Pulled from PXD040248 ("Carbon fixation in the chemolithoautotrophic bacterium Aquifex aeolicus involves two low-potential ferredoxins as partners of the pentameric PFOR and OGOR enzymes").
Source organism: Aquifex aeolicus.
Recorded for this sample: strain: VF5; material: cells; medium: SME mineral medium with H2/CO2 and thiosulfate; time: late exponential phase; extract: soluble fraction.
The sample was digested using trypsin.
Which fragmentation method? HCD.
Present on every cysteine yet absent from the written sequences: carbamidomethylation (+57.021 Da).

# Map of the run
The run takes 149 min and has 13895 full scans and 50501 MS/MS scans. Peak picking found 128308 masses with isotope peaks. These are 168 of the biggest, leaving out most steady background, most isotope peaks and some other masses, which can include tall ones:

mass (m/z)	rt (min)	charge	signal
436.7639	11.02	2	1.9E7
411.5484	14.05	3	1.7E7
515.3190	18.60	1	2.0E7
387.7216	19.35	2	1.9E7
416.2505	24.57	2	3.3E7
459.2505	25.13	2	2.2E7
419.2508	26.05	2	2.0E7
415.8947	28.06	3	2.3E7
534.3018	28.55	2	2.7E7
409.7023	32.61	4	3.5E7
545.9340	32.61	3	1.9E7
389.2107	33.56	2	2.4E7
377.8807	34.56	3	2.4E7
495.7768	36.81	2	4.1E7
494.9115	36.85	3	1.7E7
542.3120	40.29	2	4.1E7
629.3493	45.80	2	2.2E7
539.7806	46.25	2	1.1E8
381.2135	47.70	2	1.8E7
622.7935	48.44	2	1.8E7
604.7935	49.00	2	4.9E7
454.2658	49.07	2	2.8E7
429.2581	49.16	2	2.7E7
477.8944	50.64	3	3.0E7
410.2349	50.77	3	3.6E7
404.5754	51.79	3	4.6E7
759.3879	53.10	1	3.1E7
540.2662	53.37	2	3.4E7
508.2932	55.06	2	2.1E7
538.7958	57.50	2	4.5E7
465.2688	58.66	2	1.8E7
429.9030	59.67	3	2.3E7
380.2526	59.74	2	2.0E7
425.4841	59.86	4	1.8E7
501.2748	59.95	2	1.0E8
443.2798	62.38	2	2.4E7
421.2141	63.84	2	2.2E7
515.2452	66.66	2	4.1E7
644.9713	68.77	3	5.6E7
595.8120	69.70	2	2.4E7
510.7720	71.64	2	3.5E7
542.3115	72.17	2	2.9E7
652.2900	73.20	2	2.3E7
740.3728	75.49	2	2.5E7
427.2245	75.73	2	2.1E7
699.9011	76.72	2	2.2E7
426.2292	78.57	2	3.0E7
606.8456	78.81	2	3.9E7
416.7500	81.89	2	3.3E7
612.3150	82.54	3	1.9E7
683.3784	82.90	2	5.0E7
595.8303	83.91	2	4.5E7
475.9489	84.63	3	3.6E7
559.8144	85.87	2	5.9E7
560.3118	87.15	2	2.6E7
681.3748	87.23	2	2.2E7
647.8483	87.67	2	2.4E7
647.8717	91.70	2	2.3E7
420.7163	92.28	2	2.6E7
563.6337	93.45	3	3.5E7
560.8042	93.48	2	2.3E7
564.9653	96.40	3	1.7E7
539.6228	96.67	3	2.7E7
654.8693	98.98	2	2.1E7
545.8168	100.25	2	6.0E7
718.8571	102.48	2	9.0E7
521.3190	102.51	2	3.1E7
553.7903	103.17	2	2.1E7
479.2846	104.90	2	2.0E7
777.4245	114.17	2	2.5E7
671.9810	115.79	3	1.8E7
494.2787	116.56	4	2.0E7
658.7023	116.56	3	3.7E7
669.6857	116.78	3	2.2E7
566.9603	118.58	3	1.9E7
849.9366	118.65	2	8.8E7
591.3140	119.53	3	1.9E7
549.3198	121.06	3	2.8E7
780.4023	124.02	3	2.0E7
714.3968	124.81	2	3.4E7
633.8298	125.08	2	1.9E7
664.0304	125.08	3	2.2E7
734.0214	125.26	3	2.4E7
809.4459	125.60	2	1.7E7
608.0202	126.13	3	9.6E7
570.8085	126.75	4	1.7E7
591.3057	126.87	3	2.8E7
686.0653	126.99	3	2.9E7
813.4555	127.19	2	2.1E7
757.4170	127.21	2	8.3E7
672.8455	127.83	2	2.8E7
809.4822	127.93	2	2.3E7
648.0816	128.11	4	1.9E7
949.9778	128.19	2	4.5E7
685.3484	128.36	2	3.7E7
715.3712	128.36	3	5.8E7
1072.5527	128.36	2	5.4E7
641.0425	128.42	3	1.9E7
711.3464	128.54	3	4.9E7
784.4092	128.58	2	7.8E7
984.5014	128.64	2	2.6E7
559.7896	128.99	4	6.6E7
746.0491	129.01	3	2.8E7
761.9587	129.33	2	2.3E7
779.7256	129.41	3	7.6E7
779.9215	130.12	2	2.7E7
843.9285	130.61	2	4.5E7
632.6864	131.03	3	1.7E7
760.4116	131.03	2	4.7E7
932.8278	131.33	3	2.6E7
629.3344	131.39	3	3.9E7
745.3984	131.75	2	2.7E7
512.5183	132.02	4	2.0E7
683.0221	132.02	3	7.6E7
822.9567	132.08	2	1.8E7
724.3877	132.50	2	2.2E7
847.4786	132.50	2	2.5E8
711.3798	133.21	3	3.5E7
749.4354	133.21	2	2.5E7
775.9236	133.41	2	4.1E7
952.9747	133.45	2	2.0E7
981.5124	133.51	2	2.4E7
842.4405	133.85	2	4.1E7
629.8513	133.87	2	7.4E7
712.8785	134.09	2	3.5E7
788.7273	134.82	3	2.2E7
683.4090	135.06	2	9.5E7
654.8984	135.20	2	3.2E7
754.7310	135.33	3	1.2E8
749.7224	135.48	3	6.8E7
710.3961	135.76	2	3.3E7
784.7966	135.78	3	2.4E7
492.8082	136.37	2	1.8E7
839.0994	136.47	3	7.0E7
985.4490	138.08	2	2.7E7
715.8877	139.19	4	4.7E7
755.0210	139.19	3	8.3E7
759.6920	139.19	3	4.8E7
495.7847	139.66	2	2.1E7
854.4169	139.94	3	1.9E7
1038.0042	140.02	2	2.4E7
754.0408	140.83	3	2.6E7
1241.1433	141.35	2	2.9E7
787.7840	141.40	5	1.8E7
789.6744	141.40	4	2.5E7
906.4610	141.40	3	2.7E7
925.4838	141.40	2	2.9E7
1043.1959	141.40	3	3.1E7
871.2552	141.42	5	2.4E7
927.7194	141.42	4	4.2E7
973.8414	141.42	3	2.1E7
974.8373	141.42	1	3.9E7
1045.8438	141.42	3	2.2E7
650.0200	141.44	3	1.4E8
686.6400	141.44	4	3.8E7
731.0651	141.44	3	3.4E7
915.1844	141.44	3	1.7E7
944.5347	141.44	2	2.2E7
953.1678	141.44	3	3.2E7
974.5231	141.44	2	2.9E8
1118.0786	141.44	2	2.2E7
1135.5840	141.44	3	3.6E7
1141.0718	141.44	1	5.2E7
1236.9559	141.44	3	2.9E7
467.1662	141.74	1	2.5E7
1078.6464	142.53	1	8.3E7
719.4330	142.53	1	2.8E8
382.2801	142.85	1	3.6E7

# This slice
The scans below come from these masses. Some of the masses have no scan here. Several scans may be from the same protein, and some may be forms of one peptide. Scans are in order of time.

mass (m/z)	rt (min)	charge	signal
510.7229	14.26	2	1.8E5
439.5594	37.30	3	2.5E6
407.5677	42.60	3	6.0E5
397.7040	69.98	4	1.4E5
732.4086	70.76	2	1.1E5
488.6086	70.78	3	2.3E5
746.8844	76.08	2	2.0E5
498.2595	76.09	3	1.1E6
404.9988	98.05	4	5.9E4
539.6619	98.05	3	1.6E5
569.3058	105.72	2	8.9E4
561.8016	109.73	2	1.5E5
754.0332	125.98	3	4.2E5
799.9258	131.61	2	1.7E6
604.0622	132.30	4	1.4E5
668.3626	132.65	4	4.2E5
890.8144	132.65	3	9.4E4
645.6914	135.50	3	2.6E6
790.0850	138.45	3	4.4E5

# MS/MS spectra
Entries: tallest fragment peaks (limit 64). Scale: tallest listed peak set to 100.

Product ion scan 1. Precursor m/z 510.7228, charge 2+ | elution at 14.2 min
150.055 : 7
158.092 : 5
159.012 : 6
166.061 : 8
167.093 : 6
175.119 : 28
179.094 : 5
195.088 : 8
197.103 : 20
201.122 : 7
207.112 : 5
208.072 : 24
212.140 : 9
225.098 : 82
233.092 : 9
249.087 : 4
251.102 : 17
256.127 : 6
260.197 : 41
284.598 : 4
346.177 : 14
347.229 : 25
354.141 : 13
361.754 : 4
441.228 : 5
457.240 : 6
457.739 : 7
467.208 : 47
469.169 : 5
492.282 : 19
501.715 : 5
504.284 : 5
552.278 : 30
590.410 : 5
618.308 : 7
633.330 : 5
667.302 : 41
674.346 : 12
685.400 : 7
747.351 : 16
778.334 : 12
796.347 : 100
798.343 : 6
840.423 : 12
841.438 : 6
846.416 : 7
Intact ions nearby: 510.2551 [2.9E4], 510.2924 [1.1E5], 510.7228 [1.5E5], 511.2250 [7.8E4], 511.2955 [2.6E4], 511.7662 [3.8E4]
Assignment: SHEDFTER
Certainty: 99%
Close rivals: -
Protein: HD domain-containing protein (aq_1910, O67745)
Peaks accounted for:
y1	175.119
y4	552.278
y5	667.302
y6	796.347
y7 2+	467.208
b2	225.098
b3	354.141
b4	469.169
y1-NH3	158.092
y6-H2O	778.334
a2	197.103
p-H2O 2+	501.715

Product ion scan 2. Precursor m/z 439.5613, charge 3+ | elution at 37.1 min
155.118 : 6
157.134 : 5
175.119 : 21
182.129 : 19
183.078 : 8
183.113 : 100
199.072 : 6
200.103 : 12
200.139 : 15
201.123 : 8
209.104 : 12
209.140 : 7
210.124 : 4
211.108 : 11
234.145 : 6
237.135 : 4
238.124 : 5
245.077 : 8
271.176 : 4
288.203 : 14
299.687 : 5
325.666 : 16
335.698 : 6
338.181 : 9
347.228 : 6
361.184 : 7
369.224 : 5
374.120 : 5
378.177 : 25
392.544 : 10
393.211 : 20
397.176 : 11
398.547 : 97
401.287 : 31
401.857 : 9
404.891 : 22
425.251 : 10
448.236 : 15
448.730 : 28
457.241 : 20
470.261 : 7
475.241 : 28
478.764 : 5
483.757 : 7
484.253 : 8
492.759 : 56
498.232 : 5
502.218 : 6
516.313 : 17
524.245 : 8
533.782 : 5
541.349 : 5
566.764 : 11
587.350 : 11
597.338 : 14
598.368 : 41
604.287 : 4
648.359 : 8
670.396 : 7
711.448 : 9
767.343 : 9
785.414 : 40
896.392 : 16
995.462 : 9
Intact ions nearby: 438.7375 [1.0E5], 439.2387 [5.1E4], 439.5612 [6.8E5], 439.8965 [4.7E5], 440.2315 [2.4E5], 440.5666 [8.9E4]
Assignment: unknown
Several fragments fit a peptide of similar m/z: IAHVEYEHYR (3+, m/z 439.55): y1 175.119, y2 338.181, y3 475.241, y4 604.287, y5 767.343, y6 896.392, y7 995.462

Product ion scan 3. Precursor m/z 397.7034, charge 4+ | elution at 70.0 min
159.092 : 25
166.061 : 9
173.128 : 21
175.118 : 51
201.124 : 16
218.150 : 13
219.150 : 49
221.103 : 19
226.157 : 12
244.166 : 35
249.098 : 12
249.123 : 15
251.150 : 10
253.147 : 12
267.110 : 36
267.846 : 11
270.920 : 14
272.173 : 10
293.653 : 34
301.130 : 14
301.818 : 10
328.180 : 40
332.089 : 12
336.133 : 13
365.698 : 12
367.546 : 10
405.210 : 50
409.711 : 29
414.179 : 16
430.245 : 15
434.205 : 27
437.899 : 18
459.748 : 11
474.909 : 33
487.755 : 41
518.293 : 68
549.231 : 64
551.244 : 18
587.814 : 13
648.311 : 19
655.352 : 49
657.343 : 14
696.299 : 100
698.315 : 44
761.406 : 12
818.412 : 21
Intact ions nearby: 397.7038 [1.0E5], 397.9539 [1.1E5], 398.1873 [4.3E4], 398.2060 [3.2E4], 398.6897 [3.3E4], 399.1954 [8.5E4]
Assignment: FEHSLGVYHITER
Certainty: 99%
Close rivals: -
Protein: HD domain-containing protein (aq_1910, O67745)
Peaks accounted for:
y1	175.118
y3	405.210
y4	518.293
y5	655.352
y5 2+	328.180
y6	818.412
y6 2+	409.711
y8 2+	487.755
y10 2+	587.814
y11 3+	437.899
b3	414.179
a2	249.123

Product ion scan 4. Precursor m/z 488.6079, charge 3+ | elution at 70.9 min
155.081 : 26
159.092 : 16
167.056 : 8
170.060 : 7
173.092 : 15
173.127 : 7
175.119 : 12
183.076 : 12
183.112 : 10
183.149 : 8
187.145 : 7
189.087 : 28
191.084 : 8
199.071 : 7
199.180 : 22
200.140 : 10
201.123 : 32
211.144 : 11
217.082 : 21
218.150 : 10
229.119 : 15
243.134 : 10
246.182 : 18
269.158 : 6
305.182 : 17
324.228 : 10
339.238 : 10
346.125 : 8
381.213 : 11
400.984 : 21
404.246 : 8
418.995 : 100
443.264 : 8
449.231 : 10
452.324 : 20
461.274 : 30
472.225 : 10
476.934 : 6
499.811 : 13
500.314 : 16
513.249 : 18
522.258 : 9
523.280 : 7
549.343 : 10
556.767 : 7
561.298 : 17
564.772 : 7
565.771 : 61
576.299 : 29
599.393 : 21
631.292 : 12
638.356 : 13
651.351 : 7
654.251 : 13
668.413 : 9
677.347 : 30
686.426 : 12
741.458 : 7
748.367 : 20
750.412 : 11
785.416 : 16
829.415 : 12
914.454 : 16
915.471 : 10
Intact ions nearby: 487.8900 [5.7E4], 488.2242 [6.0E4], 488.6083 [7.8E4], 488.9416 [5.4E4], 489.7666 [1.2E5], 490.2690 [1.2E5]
Assignment: KPILFSTTDGVGTK
Certainty: 99%
Close rivals: -
Protein: Phosphoribosylformylglycinamidine cyclo-ligase (purM, O66968)
Peaks accounted for:
y3	305.182
y4	404.246
y5	461.274
y6	576.299
y7	677.347
b3	339.238
b4	452.324
b5	599.393
b6	686.426
y5-H2O	443.264
b4-NH3 2+	218.150
b6-H2O	668.413
int PIL	324.228

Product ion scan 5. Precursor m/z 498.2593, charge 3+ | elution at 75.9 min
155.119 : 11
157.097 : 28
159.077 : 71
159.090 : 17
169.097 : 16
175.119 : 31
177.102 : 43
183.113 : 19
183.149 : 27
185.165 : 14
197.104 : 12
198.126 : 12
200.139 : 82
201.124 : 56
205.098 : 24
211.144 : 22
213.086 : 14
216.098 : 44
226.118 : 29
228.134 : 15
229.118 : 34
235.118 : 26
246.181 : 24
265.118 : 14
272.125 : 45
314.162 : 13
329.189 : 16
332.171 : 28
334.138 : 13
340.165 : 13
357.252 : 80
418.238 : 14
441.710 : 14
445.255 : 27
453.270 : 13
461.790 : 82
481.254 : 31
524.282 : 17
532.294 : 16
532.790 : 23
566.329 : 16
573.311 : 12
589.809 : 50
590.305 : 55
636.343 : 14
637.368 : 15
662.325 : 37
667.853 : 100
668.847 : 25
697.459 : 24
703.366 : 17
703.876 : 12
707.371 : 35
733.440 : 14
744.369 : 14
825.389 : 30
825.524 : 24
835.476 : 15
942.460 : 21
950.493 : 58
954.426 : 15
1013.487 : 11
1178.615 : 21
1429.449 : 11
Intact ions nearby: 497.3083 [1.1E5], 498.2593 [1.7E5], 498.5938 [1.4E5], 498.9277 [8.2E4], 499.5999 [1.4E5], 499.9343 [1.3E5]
Assignment: SAGVDIDKANEFVK
Certainty: 99%
Close rivals: -
Protein: Phosphoribosylformylglycinamidine cyclo-ligase (purM, O66968)
Peaks accounted for:
y2	246.181
y5	636.343
y6	707.371
y7	835.476
y7 2+	418.238
y8	950.493
y9 2+	532.294
y10	1178.615
y10 2+	589.809
y12 2+	667.853
y13 2+	703.366
b2	159.077
b3	216.098
int AGV	228.134
int GVD	272.125
y10 2+ M+1	590.305

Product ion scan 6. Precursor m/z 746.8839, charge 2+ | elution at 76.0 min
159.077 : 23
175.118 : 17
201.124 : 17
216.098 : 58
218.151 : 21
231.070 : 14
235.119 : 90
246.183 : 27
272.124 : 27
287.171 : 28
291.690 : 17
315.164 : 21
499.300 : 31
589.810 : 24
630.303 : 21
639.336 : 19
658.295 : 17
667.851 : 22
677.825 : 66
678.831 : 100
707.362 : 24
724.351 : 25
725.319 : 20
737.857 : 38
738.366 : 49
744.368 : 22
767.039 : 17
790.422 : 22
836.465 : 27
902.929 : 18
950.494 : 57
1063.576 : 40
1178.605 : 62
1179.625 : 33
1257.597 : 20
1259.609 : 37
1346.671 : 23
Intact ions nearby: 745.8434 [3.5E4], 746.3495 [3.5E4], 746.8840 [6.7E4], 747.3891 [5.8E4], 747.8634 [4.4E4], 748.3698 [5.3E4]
Same neutral mass as scan 5, in a different charge state and at about the same time. Recurring here: that scan's b2, b3, y2, y6, y8, y10, y10 2+ and y12 2+.
Assignment: SAGVDIDKANEFVK
Certainty: 99%
Close rivals: -
Protein: Phosphoribosylformylglycinamidine cyclo-ligase (purM, O66968)
Peaks accounted for:
y2	246.183
y6	707.362
y8	950.494
y9	1063.576
y10	1178.605
y10 2+	589.810
y11 2+	639.336
y12 2+	667.851
b2	159.077
b3	216.098
b4	315.164
b7	658.295
b13	1346.671
a4	287.171
p-NH3 2+	738.366
int GVD	272.124

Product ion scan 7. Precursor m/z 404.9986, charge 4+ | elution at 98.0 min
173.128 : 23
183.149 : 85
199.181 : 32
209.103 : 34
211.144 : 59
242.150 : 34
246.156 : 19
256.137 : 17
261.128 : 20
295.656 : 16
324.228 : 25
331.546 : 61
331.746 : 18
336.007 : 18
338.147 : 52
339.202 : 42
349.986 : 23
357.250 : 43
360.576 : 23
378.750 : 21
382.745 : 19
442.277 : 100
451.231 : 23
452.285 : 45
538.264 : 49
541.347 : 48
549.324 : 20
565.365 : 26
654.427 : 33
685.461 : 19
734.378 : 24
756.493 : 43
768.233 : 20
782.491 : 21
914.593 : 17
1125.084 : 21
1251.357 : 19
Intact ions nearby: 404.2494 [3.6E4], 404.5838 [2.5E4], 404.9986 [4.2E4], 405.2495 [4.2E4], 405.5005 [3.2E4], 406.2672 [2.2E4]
Assignment: AHELSPLIASLKPIK
Certainty: 99%
Close rivals: -
Protein: HD domain-containing protein (aq_1910, O67745)
Peaks accounted for:
y3	357.250
y6	685.461
y7	756.493
y7 2+	378.750
y10 3+	360.576
b2	209.103
b3	338.147
b4	451.231
b5	538.264
int PLI	324.228

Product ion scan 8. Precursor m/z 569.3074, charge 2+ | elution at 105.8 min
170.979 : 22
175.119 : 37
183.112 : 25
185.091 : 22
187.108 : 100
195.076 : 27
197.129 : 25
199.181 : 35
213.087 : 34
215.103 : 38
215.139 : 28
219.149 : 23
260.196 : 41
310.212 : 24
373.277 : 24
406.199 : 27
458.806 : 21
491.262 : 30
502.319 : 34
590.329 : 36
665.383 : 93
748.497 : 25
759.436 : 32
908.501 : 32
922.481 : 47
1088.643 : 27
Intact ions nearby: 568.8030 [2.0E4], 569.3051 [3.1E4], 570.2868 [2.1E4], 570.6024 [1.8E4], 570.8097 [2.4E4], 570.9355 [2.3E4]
Assignment: ETEIYEILK
Certainty: 98%
Close rivals: -
Protein: HD domain-containing protein (aq_1910, O67745)
Peaks accounted for:
y2	260.196
y3	373.277
y4	502.319
y5	665.383
b2-H2O	213.087
int EIY	406.199

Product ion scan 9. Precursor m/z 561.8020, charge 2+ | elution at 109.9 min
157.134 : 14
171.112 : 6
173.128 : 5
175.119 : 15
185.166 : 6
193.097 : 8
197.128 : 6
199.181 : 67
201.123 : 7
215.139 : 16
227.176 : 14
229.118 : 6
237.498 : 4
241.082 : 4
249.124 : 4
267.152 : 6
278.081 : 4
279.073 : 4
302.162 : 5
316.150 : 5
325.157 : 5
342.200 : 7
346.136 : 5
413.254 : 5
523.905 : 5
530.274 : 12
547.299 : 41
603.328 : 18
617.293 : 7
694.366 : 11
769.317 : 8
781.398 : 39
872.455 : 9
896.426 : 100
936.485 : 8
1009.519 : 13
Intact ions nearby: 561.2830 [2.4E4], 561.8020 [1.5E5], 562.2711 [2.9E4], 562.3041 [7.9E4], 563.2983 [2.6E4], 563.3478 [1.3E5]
Assignment: LIDSFPFQR
Certainty: 99%
Close rivals: -
Protein: HD domain-containing protein (aq_1910, O67745)
Peaks accounted for:
y1	175.119
y4	547.299
y5	694.366
y6	781.398
y7	896.426
y8	1009.519
b2	227.176
b3	342.200
y4-NH3	530.274
a2	199.181
int ID-CO	201.123
int ID	229.118
int IDS	316.150

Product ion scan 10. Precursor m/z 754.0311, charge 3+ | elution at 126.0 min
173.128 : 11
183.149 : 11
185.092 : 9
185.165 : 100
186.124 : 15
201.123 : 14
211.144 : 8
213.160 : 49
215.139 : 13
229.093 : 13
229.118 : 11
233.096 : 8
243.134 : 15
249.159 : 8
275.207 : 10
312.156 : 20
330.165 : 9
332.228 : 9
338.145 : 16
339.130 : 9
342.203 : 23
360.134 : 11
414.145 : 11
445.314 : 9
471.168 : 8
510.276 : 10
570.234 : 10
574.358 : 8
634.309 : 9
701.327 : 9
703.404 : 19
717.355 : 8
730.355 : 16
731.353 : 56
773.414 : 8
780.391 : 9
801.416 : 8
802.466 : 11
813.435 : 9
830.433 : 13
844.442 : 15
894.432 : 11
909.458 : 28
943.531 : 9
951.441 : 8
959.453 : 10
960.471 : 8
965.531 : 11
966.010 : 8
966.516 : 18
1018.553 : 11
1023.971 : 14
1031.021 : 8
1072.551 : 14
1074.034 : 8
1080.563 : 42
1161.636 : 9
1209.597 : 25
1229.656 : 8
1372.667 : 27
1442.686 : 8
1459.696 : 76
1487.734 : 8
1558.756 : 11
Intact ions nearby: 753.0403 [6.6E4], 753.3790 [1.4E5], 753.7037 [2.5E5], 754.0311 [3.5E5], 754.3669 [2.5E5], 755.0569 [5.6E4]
Assignment: VLEMNNVSYEDYVEELGKK as its M+1 isotope
Certainty: 99%
Close rivals: -
Protein: Phosphoribosylformylglycinamidine cyclo-ligase (purM, O66968)
Peaks accounted for:
y2	275.207
y3	332.228
y4	445.314
y5	574.358
y6	703.404
y7	802.466
y8	965.531
y9	1080.563
y10	1209.597
y11	1372.667
y12	1459.696
y12 2+	730.355
y13	1558.756
y16 2+	959.453
y17 2+	1023.971
b2	213.160
b3	342.203
b6	701.327
y12-NH3	1442.686
a2	185.165
int GK	186.124
int VE-CO	201.123
int LE-CO	215.139
int NN	229.093
int VE	229.118
int LE	243.134
int MNN	360.134

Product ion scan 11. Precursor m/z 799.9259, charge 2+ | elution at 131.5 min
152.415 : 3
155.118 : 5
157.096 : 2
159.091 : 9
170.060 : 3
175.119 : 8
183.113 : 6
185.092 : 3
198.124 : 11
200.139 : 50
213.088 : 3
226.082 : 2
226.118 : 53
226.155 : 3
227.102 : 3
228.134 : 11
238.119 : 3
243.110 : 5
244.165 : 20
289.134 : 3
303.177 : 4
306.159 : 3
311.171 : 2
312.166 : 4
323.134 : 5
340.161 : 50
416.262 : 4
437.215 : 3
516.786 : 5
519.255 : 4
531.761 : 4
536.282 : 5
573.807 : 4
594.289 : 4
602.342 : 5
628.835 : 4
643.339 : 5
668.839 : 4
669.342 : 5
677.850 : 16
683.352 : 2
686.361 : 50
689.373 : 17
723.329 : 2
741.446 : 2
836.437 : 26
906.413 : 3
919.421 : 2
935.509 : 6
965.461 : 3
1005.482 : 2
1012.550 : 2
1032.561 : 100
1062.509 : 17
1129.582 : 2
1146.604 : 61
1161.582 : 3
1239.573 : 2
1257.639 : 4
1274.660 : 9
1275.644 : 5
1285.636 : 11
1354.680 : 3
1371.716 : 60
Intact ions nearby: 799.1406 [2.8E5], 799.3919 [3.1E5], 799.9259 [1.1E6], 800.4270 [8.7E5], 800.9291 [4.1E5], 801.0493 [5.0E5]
Assignment: NIPQNPVFSWIQR
Certainty: 99%
Close rivals: -
Protein: Phosphoribosylformylglycinamidine cyclo-ligase (purM, O66968)
Peaks accounted for:
y1	175.119
y2	303.177
y3	416.262
y4	602.342
y5	689.373
y6	836.437
y7	935.509
y8	1032.561
y8 2+	516.786
y9	1146.604
y9 2+	573.807
y10	1274.660
y11	1371.716
y11 2+	686.361
b2	228.134
y9-NH3	1129.582
y10-NH3	1257.639
y10-H2O 2+	628.835
y11-NH3	1354.680
y11-NH3 2+	677.850
a2	200.139
int PQ-CO	198.124
int PQ	226.118
int QN	243.110
int NPV	311.171
int PQN	340.161
int PQNP	437.215
int PQNPV	536.282
int PQNPVF	683.352
immonium W	159.091
Probably co-isolated: WFNTNYHYLVPELEGENFK (3+, m/z 800.71): y5 594.289, y6 723.329, y8 965.461, y9 1062.509, y10 1161.582

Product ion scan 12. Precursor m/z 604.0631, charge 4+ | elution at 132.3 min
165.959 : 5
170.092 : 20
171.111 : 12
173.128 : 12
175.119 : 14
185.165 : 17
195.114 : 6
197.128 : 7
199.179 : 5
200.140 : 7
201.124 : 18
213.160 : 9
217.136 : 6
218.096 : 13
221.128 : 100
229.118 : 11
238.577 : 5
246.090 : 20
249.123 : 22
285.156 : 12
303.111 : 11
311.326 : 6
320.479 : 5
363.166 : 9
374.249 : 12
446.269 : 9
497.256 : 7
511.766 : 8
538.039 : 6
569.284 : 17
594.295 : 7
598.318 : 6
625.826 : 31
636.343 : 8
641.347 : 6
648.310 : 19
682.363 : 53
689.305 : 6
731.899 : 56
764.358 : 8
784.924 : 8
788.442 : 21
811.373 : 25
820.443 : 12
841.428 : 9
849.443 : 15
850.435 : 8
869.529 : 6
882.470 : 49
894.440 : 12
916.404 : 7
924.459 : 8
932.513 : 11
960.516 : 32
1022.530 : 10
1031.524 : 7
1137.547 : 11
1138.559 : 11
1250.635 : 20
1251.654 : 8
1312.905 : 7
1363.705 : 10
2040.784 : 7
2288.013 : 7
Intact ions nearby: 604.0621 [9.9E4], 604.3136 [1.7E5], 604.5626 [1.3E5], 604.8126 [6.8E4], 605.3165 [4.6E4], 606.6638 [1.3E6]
Assignment: TFNMGVGMIVILDKEEFDKAR
Certainty: 99%
Close rivals: -
Protein: Phosphoribosylformylglycinamidine cyclo-ligase (purM, O66968)
Peaks accounted for:
y1	175.119
y3	374.249
y5	636.343
y7	894.440
y8	1022.530
y8 2+	511.766
y9	1137.547
y9 2+	569.284
y10	1250.635
y10 2+	625.826
y11	1363.705
y11 2+	682.363
y12 2+	731.899
y13 2+	788.442
y15 2+	882.470
y17 2+	960.516
b2	249.123
b3	363.166
b7-H2O	689.305
a2	221.128
int IV-CO	185.165
int KA	200.140
int LD-CO	201.124
int IV	213.160
int NM-CO	218.096
int LD	229.118
int NM	246.090
int NMG	303.111
y9 M+1	1138.559

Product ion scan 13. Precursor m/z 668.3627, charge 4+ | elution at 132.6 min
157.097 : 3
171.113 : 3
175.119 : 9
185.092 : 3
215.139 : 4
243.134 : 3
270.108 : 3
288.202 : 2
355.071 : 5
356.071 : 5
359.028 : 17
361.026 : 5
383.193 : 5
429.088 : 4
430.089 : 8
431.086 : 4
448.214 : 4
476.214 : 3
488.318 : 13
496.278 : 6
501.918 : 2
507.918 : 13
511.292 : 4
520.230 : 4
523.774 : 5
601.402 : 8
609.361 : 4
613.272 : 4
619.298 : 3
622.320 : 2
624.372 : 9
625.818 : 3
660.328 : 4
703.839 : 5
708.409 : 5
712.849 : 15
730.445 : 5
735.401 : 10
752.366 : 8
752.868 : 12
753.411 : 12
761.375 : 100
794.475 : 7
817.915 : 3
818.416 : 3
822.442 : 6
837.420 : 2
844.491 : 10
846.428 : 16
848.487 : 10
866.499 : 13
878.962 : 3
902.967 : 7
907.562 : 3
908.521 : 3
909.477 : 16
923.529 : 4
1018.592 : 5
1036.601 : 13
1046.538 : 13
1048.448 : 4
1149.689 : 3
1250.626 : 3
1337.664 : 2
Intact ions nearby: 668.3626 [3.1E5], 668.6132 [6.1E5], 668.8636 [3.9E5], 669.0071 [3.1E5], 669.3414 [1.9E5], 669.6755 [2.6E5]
Assignment: EIKPGDLLLGLPSSGFHSNGYSLIR
Certainty: 99%
Close rivals: -
Protein: Phosphoribosylformylglycinamidine cyclo-ligase (purM, O66968)
Peaks accounted for:
y1	175.119
y2	288.202
y4	488.318
y6	708.409
y7	822.442
y8	909.477
y9	1046.538
y9 2+	523.774
y11	1250.626
y11 2+	625.818
y12	1337.664
y13 2+	712.849
y14 2+	761.375
y14 3+	507.918
y15 2+	817.915
y16 2+	846.428
y17 2+	902.967
b2	243.134
b7	753.411
b8	866.499
b10	1036.601
b11	1149.689
y12-H2O 2+	660.328
y13-H2O 2+	703.839
y14-H2O 2+	752.366
y14-NH3 2+	752.868
y16-H2O 2+	837.420
b6-H2O	622.320
b7-H2O	735.401
b8-H2O	848.487
b10-H2O	1018.592
a2	215.139
int PS-CO	157.097
int LG	171.113
int PS	185.092
int PGD	270.108
int PGDL	383.193
int PSSGF	476.214
int PGDLL	496.278
int PGDLLL	609.361
int PSSGFH	613.272
y15 2+ M+1	818.416

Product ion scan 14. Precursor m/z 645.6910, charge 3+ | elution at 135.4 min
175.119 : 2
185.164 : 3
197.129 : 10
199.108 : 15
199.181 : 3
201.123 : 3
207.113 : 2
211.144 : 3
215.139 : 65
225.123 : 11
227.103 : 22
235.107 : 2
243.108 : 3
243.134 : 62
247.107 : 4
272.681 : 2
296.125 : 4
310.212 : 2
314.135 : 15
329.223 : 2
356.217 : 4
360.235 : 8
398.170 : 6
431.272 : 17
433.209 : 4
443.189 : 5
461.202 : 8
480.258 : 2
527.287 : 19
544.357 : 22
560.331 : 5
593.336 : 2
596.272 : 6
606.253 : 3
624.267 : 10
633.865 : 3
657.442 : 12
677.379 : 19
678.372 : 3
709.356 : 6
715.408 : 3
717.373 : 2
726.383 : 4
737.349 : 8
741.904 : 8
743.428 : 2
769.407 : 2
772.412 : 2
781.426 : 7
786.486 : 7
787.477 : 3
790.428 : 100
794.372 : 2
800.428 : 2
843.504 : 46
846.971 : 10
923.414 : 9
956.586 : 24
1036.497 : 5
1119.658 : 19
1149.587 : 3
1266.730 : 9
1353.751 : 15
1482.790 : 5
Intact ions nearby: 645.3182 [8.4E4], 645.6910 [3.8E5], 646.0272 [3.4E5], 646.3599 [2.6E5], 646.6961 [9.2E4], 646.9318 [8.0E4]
Assignment: ELIPESFYLGEILAGRK
Certainty: 99%
Close rivals: -
Protein: Phosphoribosylformylglycinamidine cyclo-ligase (purM, O66968)
Peaks accounted for:
y3	360.235
y4	431.272
y5	544.357
y5 2+	272.681
y6	657.442
y6 2+	329.223
y7	786.486
y8	843.504
y9	956.586
y10	1119.658
y10 2+	560.331
y11	1266.730
y11 2+	633.865
y12	1353.751
y12 2+	677.379
y13	1482.790
y13 2+	741.904
y14 2+	790.428
y14 3+	527.287
y15 2+	846.971
b2	243.134
b3	356.217
b10	1149.587
y14-H2O 2+	781.426
b2-H2O	225.123
a2	215.139
int PE-CO	199.108
int SF-CO	207.113
int IP	211.144
int PE	227.103
int SF	235.107
int PES-H2O	296.125
int PES	314.135
int SFY	398.170
int PESF	461.202
int PESFY	624.267
int PESFYL	737.349

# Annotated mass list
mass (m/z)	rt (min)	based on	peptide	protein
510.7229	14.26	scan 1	SHEDFTER	HD domain-containing protein (O67745)
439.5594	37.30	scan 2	no label	-
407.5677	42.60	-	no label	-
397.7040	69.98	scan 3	FEHSLGVYHITER	HD domain-containing protein (O67745)
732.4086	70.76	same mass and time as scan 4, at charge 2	KPILFSTTDGVGTK	purM
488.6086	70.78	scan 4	KPILFSTTDGVGTK	purM
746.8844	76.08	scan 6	SAGVDIDKANEFVK	purM
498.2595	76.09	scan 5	SAGVDIDKANEFVK	purM
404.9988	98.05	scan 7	AHELSPLIASLKPIK	HD domain-containing protein (O67745)
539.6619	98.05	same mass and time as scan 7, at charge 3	AHELSPLIASLKPIK	HD domain-containing protein (O67745)
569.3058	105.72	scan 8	ETEIYEILK	HD domain-containing protein (O67745)
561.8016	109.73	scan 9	LIDSFPFQR	HD domain-containing protein (O67745)
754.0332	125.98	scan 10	VLEMNNVSYEDYVEELGKK as its M+1 isotope	purM
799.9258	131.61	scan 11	NIPQNPVFSWIQR	purM
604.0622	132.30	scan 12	TFNMGVGMIVILDKEEFDKAR	purM
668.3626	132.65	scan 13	EIKPGDLLLGLPSSGFHSNGYSLIR	purM
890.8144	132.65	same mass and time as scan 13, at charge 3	EIKPGDLLLGLPSSGFHSNGYSLIR	purM
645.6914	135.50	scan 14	ELIPESFYLGEILAGRK	purM
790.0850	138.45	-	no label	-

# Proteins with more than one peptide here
- Scans 1, 3, 7, 8 and 9: 5 peptides of HD domain-containing protein (aq_1910, O67745). These scans cover residues 22-30, 52-64, 104-111, 115-123 and 336-350 of its 371 residues.
- Scans 4, 5, 6, 10, 11, 12, 13 and 14: 7 peptides of Phosphoribosylformylglycinamidine cyclo-ligase (purM, O66968). These scans cover residues 6-19, 48-61, 165-189, 191-209, 265-277 and 289-326 of its 331 residues.